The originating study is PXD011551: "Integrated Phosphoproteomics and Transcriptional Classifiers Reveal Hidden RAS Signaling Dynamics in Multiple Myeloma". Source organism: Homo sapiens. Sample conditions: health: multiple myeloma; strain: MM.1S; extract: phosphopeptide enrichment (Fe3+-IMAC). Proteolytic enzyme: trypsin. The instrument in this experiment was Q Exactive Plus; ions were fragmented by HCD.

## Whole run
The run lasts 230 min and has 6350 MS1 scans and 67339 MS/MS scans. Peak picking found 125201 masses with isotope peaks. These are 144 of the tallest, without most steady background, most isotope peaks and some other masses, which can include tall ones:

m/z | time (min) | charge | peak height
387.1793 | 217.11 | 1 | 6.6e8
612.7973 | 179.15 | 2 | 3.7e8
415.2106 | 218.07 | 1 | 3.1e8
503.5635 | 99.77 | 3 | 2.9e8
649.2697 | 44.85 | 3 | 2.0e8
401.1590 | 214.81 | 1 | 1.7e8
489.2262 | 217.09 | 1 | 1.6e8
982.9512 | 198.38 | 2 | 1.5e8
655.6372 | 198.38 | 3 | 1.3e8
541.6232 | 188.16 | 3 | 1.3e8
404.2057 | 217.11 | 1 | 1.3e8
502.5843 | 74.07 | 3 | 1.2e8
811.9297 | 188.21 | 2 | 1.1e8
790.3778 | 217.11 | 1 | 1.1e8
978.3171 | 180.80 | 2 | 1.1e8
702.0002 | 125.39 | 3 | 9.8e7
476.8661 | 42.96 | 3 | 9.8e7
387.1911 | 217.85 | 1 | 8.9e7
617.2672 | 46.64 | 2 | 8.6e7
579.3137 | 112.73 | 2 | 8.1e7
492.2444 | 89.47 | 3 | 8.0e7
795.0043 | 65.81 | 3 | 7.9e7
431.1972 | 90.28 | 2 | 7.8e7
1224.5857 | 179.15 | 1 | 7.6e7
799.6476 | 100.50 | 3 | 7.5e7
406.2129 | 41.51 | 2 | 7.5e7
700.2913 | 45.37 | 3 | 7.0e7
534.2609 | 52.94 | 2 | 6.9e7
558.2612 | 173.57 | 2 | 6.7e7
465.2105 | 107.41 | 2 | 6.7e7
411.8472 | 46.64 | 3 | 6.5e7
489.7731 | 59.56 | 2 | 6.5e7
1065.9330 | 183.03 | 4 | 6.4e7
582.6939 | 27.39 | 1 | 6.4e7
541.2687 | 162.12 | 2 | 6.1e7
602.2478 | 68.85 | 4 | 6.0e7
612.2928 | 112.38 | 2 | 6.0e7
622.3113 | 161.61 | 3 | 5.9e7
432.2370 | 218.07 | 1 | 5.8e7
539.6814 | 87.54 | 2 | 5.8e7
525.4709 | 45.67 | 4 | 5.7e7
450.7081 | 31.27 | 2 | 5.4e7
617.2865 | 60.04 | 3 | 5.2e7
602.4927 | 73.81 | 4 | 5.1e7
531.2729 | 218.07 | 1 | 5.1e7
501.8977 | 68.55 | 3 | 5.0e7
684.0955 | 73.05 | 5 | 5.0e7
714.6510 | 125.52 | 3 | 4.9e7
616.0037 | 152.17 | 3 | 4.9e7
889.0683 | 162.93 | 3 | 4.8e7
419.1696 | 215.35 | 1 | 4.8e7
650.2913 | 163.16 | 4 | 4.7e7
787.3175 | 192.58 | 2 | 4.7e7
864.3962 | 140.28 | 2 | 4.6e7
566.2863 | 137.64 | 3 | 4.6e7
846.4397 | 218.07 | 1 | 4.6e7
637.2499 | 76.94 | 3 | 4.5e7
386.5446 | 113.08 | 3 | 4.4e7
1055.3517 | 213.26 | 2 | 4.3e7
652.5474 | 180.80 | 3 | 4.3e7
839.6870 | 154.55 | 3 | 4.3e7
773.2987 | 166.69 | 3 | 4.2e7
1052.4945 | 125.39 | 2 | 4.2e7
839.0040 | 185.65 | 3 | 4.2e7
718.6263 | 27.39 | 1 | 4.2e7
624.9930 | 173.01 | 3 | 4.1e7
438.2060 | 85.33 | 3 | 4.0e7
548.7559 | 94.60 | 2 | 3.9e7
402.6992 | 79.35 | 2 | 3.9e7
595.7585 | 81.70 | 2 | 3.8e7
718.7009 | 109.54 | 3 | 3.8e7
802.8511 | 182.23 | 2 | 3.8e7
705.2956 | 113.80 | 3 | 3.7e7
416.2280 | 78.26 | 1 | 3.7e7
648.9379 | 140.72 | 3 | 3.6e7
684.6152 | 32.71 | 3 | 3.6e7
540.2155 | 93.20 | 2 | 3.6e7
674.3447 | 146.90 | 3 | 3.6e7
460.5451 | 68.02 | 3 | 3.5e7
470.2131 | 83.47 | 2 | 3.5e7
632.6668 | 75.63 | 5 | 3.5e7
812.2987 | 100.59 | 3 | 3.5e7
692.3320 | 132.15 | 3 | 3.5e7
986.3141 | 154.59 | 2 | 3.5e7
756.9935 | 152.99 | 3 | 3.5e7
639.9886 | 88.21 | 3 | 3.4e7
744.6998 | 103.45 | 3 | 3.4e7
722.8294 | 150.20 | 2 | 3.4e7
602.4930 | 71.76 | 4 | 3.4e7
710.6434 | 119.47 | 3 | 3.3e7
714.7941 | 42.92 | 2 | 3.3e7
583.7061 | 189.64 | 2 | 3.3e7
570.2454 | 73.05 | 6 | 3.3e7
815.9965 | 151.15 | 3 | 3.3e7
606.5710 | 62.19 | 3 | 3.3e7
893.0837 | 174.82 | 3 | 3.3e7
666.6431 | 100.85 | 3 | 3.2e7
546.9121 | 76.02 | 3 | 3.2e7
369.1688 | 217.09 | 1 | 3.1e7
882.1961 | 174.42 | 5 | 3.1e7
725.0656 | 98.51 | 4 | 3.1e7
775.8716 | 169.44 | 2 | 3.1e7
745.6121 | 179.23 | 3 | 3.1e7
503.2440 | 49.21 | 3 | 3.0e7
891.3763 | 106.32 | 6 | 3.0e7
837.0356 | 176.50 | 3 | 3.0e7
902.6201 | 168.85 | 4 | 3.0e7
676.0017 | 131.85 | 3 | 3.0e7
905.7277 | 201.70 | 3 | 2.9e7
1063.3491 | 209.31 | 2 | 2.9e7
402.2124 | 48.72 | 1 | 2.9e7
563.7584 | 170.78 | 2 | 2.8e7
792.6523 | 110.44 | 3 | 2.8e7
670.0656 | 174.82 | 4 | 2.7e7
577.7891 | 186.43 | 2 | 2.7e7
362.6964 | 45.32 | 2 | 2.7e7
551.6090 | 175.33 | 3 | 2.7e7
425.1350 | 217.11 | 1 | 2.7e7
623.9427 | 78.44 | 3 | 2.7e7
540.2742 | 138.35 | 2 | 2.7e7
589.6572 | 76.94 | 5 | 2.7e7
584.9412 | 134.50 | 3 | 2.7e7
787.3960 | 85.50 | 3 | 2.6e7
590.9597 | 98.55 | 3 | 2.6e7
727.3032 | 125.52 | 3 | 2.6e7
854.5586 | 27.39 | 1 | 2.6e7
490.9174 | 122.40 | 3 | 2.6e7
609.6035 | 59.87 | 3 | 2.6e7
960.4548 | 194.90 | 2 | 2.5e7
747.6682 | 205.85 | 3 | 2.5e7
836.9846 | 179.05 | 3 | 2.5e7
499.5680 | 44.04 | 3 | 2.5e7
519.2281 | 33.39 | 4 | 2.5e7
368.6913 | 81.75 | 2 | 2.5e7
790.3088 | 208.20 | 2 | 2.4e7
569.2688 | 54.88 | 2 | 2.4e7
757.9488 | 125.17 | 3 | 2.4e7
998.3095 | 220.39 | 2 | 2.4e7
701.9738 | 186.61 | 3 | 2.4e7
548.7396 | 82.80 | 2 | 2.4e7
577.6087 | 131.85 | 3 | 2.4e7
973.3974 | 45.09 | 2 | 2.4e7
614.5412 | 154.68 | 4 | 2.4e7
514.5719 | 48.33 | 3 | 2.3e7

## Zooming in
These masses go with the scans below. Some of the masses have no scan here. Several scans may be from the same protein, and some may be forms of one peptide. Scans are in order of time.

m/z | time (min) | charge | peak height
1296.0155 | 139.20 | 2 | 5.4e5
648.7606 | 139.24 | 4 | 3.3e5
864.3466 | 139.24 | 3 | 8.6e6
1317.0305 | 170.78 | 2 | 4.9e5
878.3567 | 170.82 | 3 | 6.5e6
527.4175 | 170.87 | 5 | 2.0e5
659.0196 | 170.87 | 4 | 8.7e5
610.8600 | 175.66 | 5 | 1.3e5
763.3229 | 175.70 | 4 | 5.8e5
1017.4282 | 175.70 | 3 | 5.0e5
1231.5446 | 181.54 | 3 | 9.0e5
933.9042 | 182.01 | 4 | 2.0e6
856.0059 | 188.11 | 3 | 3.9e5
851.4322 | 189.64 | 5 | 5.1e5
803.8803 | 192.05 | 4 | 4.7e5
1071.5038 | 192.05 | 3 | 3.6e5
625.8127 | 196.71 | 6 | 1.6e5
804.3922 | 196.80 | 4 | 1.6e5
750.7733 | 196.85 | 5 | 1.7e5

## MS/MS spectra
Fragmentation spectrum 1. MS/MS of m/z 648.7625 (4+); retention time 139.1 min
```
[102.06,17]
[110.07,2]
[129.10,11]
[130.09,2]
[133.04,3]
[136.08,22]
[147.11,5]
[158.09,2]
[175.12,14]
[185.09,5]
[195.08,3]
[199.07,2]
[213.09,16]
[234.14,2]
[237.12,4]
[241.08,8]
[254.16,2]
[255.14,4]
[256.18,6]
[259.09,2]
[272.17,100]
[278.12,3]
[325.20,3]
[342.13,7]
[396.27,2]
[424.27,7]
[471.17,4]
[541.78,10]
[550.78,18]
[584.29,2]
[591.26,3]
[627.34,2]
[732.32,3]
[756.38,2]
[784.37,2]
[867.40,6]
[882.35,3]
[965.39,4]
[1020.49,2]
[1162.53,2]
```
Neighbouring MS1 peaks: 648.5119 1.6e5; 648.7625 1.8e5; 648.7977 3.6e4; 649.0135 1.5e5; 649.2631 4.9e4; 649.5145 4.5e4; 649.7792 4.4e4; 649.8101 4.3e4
Assignments: 175.12 is y1 +R, 272.17 is y2 +P, 732.32 is y6, 256.18 is b2 +RV, 882.35 is b7, 158.09 is y1-NH3, 254.16 is y2-H2O, 255.14 is y2-NH3, 325.20 is b3-H3PO4, 424.27 is b4-H3PO4, 584.29 is b5-H3PO4, 784.37 is b7-H3PO4, 965.39 is b8-H2O, 1162.53 is b10-H3PO4, 185.09 is internal-PD-CO, 213.09 is internal-PD, 241.08 is internal-EE-H2O, 259.09 is internal-EE, 278.12 is internal-YN, 342.13 is internal-PDE, 471.17 is internal-PDEE, 102.06 is Imm-E, 133.04 is Imm-C(cam), 136.08 is Imm-Y
First choice: RVS(+79.97)VC(+57.02)AETYNPDEEEEDTDPR at M+1
Confidence in the match: 90%
Next best: nothing close
Protein: cAMP-dependent protein kinase type II-alpha regulatory subunit (PRKAR2A, P13861)

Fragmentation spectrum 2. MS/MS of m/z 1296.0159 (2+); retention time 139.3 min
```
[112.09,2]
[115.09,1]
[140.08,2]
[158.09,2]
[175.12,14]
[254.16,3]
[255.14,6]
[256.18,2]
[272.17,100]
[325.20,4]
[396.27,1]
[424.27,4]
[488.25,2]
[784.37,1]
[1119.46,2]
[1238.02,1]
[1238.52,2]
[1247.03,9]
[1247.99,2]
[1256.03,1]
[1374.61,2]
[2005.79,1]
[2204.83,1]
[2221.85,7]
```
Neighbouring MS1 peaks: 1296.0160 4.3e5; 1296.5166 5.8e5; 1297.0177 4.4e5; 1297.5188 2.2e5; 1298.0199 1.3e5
Assignments: 175.12 is y1 +R, 272.17 is y2 +P, 488.25 is y4 +TD, 1119.46 is y9, 256.18 is b2 +RV, 2204.83 is b18, 158.09 is y1-NH3, 254.16 is y2-H2O, 255.14 is y2-NH3, 325.20 is b3-H3PO4, 424.27 is b4-H3PO4, 784.37 is b7-H3PO4, 1374.61 is b12-H3PO4, 2005.79 is b17-H3PO4, 1247.03 is precursor-H3PO4^2+, 112.09 is Imm-R-NH3
First choice: RVS(+79.97)VC(+57.02)AETYNPDEEEEDTDPR
Confidence in the match: 90%
Next best: nothing close
Protein: cAMP-dependent protein kinase type II-alpha regulatory subunit (PRKAR2A, P13861)

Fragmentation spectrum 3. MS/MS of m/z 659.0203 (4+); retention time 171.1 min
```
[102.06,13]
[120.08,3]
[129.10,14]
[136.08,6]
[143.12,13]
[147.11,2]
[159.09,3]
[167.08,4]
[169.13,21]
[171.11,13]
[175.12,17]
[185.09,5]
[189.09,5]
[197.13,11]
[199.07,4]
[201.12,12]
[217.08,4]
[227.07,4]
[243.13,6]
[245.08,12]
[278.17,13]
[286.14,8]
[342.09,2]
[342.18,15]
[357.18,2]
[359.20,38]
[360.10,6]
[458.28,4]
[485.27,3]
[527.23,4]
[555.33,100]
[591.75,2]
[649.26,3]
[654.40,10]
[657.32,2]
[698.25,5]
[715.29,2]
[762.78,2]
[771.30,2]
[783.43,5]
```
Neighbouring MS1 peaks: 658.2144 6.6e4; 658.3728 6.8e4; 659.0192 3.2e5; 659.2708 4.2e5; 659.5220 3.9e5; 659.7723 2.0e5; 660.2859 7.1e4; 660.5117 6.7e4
Assignments: 175.12 is y1 +R, 359.20 is y3 +PS, 458.28 is y4 +V, 555.33 is y5 +P, 278.17 is y5^2+, 654.40 is y6 +V, 783.43 is y7 +E, 171.11 is b2 +VA, 286.14 is b3 +D, 357.18 is b4 +A, 485.27 is b5 +K, 657.32 is b7 +GD, 342.18 is y3-NH3, 698.25 is b13-H3PO4^2+, 762.78 is b14-H3PO4^2+, 143.12 is a2, 167.08 is internal-PS-H2O, 169.13 is internal-VP-CO, 185.09 is internal-PS, 197.13 is internal-VP, 217.08 is internal-ED-CO, 227.07 is internal-ED-H2O, 243.13 is internal-LE, 245.08 is internal-ED, 342.09 is internal-DED-H2O, 360.10 is internal-DED, 102.06 is Imm-E
First choice: VADAKGDS(+79.97)ES(+79.97)EEDEDLEVPVPSR
Confidence in the match: 99%
Next best: nothing close
Protein: cAMP-dependent protein kinase type II-alpha regulatory subunit (PRKAR2A, P13861)

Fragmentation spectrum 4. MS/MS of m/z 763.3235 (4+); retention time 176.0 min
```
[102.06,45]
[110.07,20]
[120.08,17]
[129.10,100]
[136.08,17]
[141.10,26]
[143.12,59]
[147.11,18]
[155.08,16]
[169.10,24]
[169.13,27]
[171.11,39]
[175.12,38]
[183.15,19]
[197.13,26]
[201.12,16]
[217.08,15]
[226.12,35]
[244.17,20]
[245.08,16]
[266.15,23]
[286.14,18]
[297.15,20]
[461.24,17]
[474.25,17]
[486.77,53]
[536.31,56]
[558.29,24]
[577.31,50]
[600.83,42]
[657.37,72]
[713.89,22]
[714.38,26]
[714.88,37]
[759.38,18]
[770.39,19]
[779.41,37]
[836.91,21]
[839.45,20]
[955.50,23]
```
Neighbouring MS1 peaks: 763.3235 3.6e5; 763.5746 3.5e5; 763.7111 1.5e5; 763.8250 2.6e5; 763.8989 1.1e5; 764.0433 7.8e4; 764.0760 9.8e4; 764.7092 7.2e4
Relative to scan 3, this peptide measures about 417.21 Da heavier. Shared peaks include that scan's b2, b3 and y1. Moved by the same mass, divided by the ion's charge: scan 3's y5^2+ to 486.77 (y8^2+ here).
Assignments: 175.12 is y1 +R, 486.77 is y8^2+, 536.31 is y9^2+ +V, 600.83 is y10^2+ +E, 657.37 is y11^2+ +L, 714.88 is y12^2+ +D, 779.41 is y13^2+ +E, 836.91 is y14^2+ +D, 558.29 is y14^3+, 171.11 is b2 +VA, 286.14 is b3 +D, 759.38 is y6-NH3, 955.50 is y8-NH3, 770.39 is y13-H2O^2+, 143.12 is a2, 169.13 is internal-VP-CO, 197.13 is internal-VP, 217.08 is internal-ED-CO, 245.08 is internal-ED, 102.06 is Imm-E, 120.08 is Imm-F
First choice: VADAKGDS(+79.97)ES(+79.97)EEDEDLEVPVPSRFNR
Confidence in the match: 90%
Next best: nothing close
Protein: cAMP-dependent protein kinase type II-alpha regulatory subunit (PRKAR2A, P13861)

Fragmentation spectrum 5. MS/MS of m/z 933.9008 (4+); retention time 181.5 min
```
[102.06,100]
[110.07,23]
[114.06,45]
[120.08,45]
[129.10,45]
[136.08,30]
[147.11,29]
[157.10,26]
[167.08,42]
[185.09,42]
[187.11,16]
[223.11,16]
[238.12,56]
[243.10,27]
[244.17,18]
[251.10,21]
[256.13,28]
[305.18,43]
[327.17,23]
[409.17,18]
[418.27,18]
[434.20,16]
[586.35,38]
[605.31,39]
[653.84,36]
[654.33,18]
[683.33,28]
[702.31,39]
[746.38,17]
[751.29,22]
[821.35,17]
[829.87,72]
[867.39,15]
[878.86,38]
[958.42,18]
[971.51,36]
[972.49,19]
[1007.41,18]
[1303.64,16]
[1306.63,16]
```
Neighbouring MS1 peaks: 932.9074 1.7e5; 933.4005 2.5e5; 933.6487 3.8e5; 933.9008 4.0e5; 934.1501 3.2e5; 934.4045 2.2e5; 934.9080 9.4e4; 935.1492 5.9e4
Assignments: 147.11 is y1 +K, 305.18 is y3 +GT, 418.27 is y4 +L, 586.35 is y6 +PA, 746.38 is y7 +C(+57.02), 971.51 is y10 +PGA, 129.10 is y1-H2O, 683.33 is y16-H3PO4^2+, 238.12 is internal-PSA-H2O, 256.13 is internal-PSA, 327.17 is internal-PSAA, 409.17 is internal-SSSF, 102.06 is Imm-E, 110.07 is Imm-H, 120.08 is Imm-F
First choice: AEPSAATQSHS(+79.97)ISSSSFGAEPSAPGGGGS(+79.97)PGAC(+57.02)PALGTK at M+2
Confidence in the match: 10%
Next best: AEPSAATQS(+79.97)HSISSSSFGAEPSAPGGGGS(+79.97)PGAC(+57.02)PALGTK at M+2 (5%); AEPSAATQSHSIS(+79.97)SSSFGAEPSAPGGGGS(+79.97)PGAC(+57.02)PALGTK at M+2 (5%); AEPSAAT(+79.97)QSHSISSSSFGAEPSAPGGGGS(+79.97)PGAC(+57.02)PALGTK at M+2 (5%); another sequence or form (75%)
The fragments leave the site open.
Protein: Reticulon-3 (RTN3, O95197), if the peptide is right

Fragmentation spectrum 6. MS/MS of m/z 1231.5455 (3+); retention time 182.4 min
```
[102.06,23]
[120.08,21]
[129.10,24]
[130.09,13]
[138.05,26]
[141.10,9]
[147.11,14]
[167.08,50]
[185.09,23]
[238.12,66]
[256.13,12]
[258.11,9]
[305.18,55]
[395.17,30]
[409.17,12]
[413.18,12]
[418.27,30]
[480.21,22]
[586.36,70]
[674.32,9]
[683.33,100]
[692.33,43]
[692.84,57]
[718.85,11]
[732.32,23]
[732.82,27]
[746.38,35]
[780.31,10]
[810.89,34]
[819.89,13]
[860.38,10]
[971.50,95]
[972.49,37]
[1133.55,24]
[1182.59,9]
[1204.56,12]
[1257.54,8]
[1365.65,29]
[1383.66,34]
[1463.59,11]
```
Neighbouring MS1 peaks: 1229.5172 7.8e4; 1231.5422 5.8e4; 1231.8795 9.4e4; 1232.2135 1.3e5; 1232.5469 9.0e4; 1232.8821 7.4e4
Assignments: 147.11 is y1 +K, 305.18 is y3 +GT, 418.27 is y4 +L, 586.36 is y6 +PA, 746.38 is y7 +C(+57.02), 971.50 is y10 +PGA, 732.32 is y16^2+, 129.10 is y1-H2O, 130.09 is y1-NH3, 1365.65 is y16-H3PO4, 683.33 is y16-H3PO4^2+, 718.85 is y17-H3PO4^2+, 810.89 is y19-H3PO4^2+, 409.17 is b4-H2O, 480.21 is b5-H2O, 1204.56 is b12-H2O, 167.08 is internal-PS-H2O, 185.09 is internal-PS, 238.12 is internal-PSA-H2O, 256.13 is internal-PSA, 258.11 is internal-GAE, 102.06 is Imm-E, 120.08 is Imm-F, 732.82 is y16^2+ isotope
First choice: (+42.01)-AEPSAATQSHSISSSSFGAEPSAPGGGGS(+79.97)PGAC(+57.02)PALGTK
Confidence in the match: 45%
Next best: another sequence or form (55%)
Protein: Reticulon-3 (RTN3, O95197), if the peptide is right

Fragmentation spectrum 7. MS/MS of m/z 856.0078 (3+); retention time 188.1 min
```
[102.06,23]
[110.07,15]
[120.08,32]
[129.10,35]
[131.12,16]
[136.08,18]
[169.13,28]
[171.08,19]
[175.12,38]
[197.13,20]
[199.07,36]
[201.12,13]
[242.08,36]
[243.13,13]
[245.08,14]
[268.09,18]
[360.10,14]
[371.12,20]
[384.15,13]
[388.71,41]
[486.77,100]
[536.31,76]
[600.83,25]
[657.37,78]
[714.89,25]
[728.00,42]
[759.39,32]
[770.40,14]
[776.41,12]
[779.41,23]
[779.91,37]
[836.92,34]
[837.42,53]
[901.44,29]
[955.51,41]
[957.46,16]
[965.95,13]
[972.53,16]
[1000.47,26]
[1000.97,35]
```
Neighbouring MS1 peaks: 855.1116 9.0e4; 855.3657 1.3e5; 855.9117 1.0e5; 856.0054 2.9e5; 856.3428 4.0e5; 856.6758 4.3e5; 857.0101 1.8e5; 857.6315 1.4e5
Relative to scan 4, this peptide measures about 484.26 Da lighter. The peaks in common include that scan's y1, y8^2+, y9^2+, y10^2+, y11^2+, y12^2+, y13^2+ and y14^2+.
Assignments: 175.12 is y1 +R, 776.41 is y6, 388.71 is y6^2+, 972.53 is y8 +PV, 486.77 is y8^2+, 536.31 is y9^2+ +V, 600.83 is y10^2+ +E, 657.37 is y11^2+ +L, 714.89 is y12^2+ +D, 779.41 is y13^2+ +E, 836.92 is y14^2+ +D, 901.44 is y15^2+ +E, 965.95 is y16^2+ +E, 759.39 is y6-NH3, 955.51 is y8-NH3, 770.40 is y13-H2O^2+, 1000.47 is y17-H3PO4^2+, 242.08 is b3-H3PO4, 371.12 is b4-H3PO4, 169.13 is internal-VP-CO, 197.13 is internal-VP, 243.13 is internal-LE, 245.08 is internal-ED, 360.10 is internal-DED, 102.06 is Imm-E, 120.08 is Imm-F, 779.91 is y13^2+ isotope, 837.42 is y14^2+ isotope, 1000.97 is y17-H3PO4^2+ isotope
First choice: GDS(+79.97)ES(+79.97)EEDEDLEVPVPSRFNR
Confidence in the match: 99%
Next best: nothing close
Protein: cAMP-dependent protein kinase type II-alpha regulatory subunit (PRKAR2A, P13861)

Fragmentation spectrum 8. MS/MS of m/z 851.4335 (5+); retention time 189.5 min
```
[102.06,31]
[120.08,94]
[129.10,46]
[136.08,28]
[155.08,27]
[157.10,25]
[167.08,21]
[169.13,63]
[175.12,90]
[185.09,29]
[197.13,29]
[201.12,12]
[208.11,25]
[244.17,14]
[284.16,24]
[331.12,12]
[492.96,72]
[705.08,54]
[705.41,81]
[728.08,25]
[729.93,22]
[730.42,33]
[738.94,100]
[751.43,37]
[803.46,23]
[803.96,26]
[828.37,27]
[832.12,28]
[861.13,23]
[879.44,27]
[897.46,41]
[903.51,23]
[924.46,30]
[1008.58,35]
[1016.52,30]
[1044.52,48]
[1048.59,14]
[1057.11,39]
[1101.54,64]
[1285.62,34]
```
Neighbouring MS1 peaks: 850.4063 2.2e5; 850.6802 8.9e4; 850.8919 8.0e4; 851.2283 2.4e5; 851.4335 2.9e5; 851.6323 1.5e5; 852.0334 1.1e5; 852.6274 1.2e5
Assignments: 175.12 is y1 +R, 730.42 is y6, 738.94 is y13^2+, 492.96 is y13^3+, 803.46 is y14^2+ +E, 903.51 is y16^2+ +TV, 1008.58 is y18^2+ +PL, 1057.11 is y19^2+ +P, 705.08 is y19^3+, 897.46 is b9, 1044.52 is b10 +F, 1101.54 is b11 +G, 1285.62 is b13 +PS, 729.93 is y13-H2O^2+, 1048.59 is y19-NH3^2+, 879.44 is b9-H2O, 155.08 is internal-GP, 157.10 is internal-PS-CO, 167.08 is internal-PS-H2O, 169.13 is internal-PV-CO, 185.09 is internal-PS, 197.13 is internal-PV, 201.12 is internal-LS, 284.16 is internal-SPV, 331.12 is internal-SGGE, 102.06 is Imm-E, 120.08 is Imm-F, 705.41 is y19^3+ isotope, 803.96 is y14^2+ isotope
First choice: RGPLSQNGSFGPSPVSGGEC(+57.02)S(+79.97)PPLTVEPPVRPLSATLNRR at M+2
Confidence in the match: 50%
Next best: RGPLSQNGSFGPS(+79.97)PVSGGEC(+57.02)SPPLTVEPPVRPLSATLNRR at M+2 (20%); RGPLSQNGSFGPSPVS(+79.97)GGEC(+57.02)SPPLTVEPPVRPLSATLNRR at M+2 (20%)
The fragments leave the site open.
Protein: Transport and Golgi organization protein 1 homolog (MIA3, Q5JRA6)

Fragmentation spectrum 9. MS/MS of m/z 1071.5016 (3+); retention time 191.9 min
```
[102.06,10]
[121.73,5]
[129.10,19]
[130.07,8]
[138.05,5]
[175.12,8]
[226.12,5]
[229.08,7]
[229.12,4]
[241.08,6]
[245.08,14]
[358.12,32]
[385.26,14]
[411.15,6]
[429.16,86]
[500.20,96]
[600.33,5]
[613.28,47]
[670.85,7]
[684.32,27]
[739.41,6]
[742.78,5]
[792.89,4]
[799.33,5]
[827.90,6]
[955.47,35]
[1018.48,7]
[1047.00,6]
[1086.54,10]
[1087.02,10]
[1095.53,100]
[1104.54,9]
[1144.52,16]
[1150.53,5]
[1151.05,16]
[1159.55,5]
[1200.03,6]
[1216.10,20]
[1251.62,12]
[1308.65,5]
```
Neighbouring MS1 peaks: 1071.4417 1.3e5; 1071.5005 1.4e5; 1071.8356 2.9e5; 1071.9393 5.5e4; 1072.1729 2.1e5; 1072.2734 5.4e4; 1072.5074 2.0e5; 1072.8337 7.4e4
Assignments: 175.12 is y1 +R, 385.26 is y3 +PL, 739.41 is y7, 670.85 is y13^2+, 827.90 is y17^2+, 955.47 is y20^2+ +PSA, 1144.52 is y24^2+, 229.08 is b2 +(+42.01)-AD, 358.12 is b3 +E, 429.16 is b4 +A, 500.20 is b5 +A, 613.28 is b6 +L, 684.32 is b7 +A, 1047.00 is y23-H3PO4^2+, 1095.53 is y24-H3PO4^2+, 1200.03 is y25-NH3^2+, 1216.10 is y26-H3PO4^2+, 1251.62 is y27-H3PO4^2+, 411.15 is b4-H2O, 226.12 is internal-QP, 245.08 is internal-DE, 102.06 is Imm-E
First choice: (+42.01)-ADEAALALQPGGS(+79.97)PSAAGADREAASSPAGEPLR
Confidence in the match: 98%
Next best: nothing close
Protein: NAD-dependent protein deacetylase sirtuin-1 (SIRT1, Q96EB6)

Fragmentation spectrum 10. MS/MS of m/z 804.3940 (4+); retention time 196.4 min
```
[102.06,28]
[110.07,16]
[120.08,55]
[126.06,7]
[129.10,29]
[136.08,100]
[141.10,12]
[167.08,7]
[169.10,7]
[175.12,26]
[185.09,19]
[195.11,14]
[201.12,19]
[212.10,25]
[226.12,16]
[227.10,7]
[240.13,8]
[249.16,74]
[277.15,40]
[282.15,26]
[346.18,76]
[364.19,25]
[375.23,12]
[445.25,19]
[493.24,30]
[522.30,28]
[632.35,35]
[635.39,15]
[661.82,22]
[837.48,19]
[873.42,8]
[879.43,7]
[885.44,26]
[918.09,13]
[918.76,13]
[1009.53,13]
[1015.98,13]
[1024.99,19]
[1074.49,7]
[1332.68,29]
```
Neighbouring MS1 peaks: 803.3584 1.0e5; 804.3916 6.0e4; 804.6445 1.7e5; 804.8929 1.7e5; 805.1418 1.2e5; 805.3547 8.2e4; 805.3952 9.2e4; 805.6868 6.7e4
Assignments: 175.12 is y1 +R, 375.23 is y3 +LS, 522.30 is y4 +F, 635.39 is y5 +L, 837.48 is y7 +TT, 1009.53 is y9 +GD, 1332.68 is y12 +PPE, 918.09 is y25^3+, 277.15 is b2 +YL, 364.19 is b3 +S, 1024.99 is y19-H3PO4^2+, 346.18 is b3-H2O, 445.25 is b4-H2O, 249.16 is a2, 167.08 is internal-PS-H2O, 185.09 is internal-PS, 195.11 is internal-PP, 201.12 is internal-LS, 212.10 is internal-PN, 227.10 is internal-PE, 282.15 is internal-PPS, 493.24 is internal-PPSPN, 102.06 is Imm-E, 120.08 is Imm-F, 136.08 is Imm-Y
First choice: YLSVPPSPNISTSESRS(+79.97)PPEGDTTLFLSR
Confidence in the match: 35%
Next best: YLSVPPSPNISTS(+79.97)ESRSPPEGDTTLFLSR (10%); YLSVPPSPNISTSES(+79.97)RSPPEGDTTLFLSR (10%); YLSVPPSPNIS(+79.97)TSESRSPPEGDTTLFLSR (10%); another sequence or form (35%)
The fragments leave the site open.
Protein: Death-inducer obliterator 1 (DIDO1, Q9BTC0), if the peptide is right

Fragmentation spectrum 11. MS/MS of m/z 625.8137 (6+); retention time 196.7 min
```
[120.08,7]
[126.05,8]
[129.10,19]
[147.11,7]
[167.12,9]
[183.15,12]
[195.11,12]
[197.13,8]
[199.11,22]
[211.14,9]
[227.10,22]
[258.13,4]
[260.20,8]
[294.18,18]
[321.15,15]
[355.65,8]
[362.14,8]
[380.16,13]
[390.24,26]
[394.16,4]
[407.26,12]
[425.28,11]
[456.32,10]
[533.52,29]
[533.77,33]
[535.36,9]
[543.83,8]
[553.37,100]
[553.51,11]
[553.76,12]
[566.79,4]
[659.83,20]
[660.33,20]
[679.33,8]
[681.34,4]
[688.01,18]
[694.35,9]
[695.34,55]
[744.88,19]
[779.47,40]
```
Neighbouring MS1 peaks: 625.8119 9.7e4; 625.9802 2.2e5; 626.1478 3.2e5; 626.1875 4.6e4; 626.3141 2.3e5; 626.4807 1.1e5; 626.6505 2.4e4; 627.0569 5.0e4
Assignments: 147.11 is y1 +K, 260.20 is y2 +L, 456.32 is y4 +PV, 553.37 is y5 +P, 779.47 is y7 +PE, 390.24 is y7^2+, 543.83 is y10^2+ +PPL, 566.79 is b10^2+, 659.83 is b12^2+ +DA, 695.34 is b13^2+ +A, 744.88 is b14^2+ +V, 129.10 is y1-H2O, 167.12 is internal-PP-CO, 183.15 is internal-PL-CO, 195.11 is internal-PP, 197.13 is internal-PV, 199.11 is internal-PE-CO, 211.14 is internal-PL, 227.10 is internal-PE, 294.18 is internal-PPV, 407.26 is internal-PPVL, 660.33 is b12^2+ isotope
First choice: KPSKYPLC(+57.02)SADAAVSTT(+79.97)PPGS(+79.97)PPPPPPLPEPPVLK
Confidence in the match: 60%
Next best: KPSKYPLC(+57.02)SADAAVST(+79.97)TPPGS(+79.97)PPPPPPLPEPPVLK (10%); KPSKYPLC(+57.02)SADAAVS(+79.97)TTPPGS(+79.97)PPPPPPLPEPPVLK (10%); KPSKYPLC(+57.02)SADAAVST(+79.97)T(+79.97)PPGSPPPPPPLPEPPVLK (5%); another sequence or form (15%)
The fragments leave the site open.
Protein: Death-inducer obliterator 1 (DIDO1, Q9BTC0)

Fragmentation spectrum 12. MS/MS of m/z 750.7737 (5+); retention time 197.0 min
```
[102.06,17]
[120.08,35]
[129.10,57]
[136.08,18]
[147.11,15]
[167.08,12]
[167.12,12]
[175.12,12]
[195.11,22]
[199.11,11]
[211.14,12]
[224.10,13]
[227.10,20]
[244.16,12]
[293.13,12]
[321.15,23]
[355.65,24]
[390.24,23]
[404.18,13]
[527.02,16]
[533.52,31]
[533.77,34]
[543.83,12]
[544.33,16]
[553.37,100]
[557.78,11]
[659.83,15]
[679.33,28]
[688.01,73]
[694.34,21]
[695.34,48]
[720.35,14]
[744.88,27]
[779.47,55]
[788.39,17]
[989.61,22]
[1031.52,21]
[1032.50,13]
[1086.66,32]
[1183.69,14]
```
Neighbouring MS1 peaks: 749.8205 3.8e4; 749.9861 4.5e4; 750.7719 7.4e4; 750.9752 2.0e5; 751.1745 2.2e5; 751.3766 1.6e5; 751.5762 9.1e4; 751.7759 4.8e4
Assignments: 147.11 is y1 +K, 553.37 is y5, 779.47 is y7 +PE, 390.24 is y7^2+, 989.61 is y9 +PL, 1086.66 is y10 +P, 543.83 is y10^2+, 659.83 is b12^2+, 695.34 is b13^2+ +A, 744.88 is b14^2+ +V, 788.39 is b15^2+ +S, 129.10 is y1-H2O, 557.78 is b10-H2O^2+, 167.12 is internal-PP-CO, 195.11 is internal-PP, 199.11 is internal-PE-CO, 211.14 is internal-PL, 227.10 is internal-PE, 102.06 is Imm-E, 136.08 is Imm-Y, 544.33 is y10^2+ isotope
First choice: KPSKYPLC(+57.02)SADAAVSTT(+79.97)PPGS(+79.97)PPPPPPLPEPPVLK
Confidence in the match: 65%
Next best: KPSKYPLC(+57.02)SADAAVST(+79.97)TPPGS(+79.97)PPPPPPLPEPPVLK (15%); KPSKYPLC(+57.02)SADAAVST(+79.97)T(+79.97)PPGSPPPPPPLPEPPVLK (5%); another sequence or form (15%)
The fragments leave the site open.
Protein: Death-inducer obliterator 1 (DIDO1, Q9BTC0)

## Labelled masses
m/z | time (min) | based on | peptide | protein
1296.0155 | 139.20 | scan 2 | RVS(+79.97)VC(+57.02)AETYNPDEEEEDTDPR | PRKAR2A
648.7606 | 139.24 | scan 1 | RVS(+79.97)VC(+57.02)AETYNPDEEEEDTDPR at M+1 | PRKAR2A
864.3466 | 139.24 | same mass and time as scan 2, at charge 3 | RVS(+79.97)VC(+57.02)AETYNPDEEEEDTDPR | PRKAR2A
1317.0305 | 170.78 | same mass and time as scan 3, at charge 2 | VADAKGDS(+79.97)ES(+79.97)EEDEDLEVPVPSR | PRKAR2A
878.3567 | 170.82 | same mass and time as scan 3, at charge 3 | VADAKGDS(+79.97)ES(+79.97)EEDEDLEVPVPSR | PRKAR2A
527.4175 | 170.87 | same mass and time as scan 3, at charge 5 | VADAKGDS(+79.97)ES(+79.97)EEDEDLEVPVPSR | PRKAR2A
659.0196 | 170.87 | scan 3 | VADAKGDS(+79.97)ES(+79.97)EEDEDLEVPVPSR | PRKAR2A
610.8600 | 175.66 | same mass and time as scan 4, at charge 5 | VADAKGDS(+79.97)ES(+79.97)EEDEDLEVPVPSRFNR | PRKAR2A
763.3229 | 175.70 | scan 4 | VADAKGDS(+79.97)ES(+79.97)EEDEDLEVPVPSRFNR | PRKAR2A
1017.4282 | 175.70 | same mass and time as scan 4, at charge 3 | VADAKGDS(+79.97)ES(+79.97)EEDEDLEVPVPSRFNR | PRKAR2A
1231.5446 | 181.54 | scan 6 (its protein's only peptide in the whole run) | (+42.01)-AEPSAATQSHSISSSSFGAEPSAPGGGGS(+79.97)PGAC(+57.02)PALGTK (only a guess) | RTN3, if the peptide is right (rests on one peptide)
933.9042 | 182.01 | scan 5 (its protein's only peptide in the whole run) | AEPSAATQSHS(+79.97)ISSSSFGAEPSAPGGGGS(+79.97)PGAC(+57.02)PALGTK at M+2 (only a guess) | RTN3, if the peptide is right (rests on one peptide)
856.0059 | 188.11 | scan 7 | GDS(+79.97)ES(+79.97)EEDEDLEVPVPSRFNR | PRKAR2A
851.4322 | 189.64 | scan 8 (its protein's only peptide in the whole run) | RGPLSQNGSFGPSPVSGGEC(+57.02)S(+79.97)PPLTVEPPVRPLSATLNRR at M+2 (site uncertain) | MIA3 (rests on one peptide)
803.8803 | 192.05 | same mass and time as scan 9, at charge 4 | (+42.01)-ADEAALALQPGGS(+79.97)PSAAGADREAASSPAGEPLR | SIRT1
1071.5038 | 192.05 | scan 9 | (+42.01)-ADEAALALQPGGS(+79.97)PSAAGADREAASSPAGEPLR | SIRT1
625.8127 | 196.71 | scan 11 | KPSKYPLC(+57.02)SADAAVSTT(+79.97)PPGS(+79.97)PPPPPPLPEPPVLK (site uncertain) | DIDO1
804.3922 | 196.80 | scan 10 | YLSVPPSPNISTSESRS(+79.97)PPEGDTTLFLSR (only a guess) | DIDO1, if the peptide is right
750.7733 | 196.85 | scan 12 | KPSKYPLC(+57.02)SADAAVSTT(+79.97)PPGS(+79.97)PPPPPPLPEPPVLK (site uncertain) | DIDO1

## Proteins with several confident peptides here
- Scans 1, 2, 3, 4 and 7: 4 peptides of cAMP-dependent protein kinase type II-alpha regulatory subunit (PRKAR2A, P13861). These scans cover residues 71-117 of its 404 residues.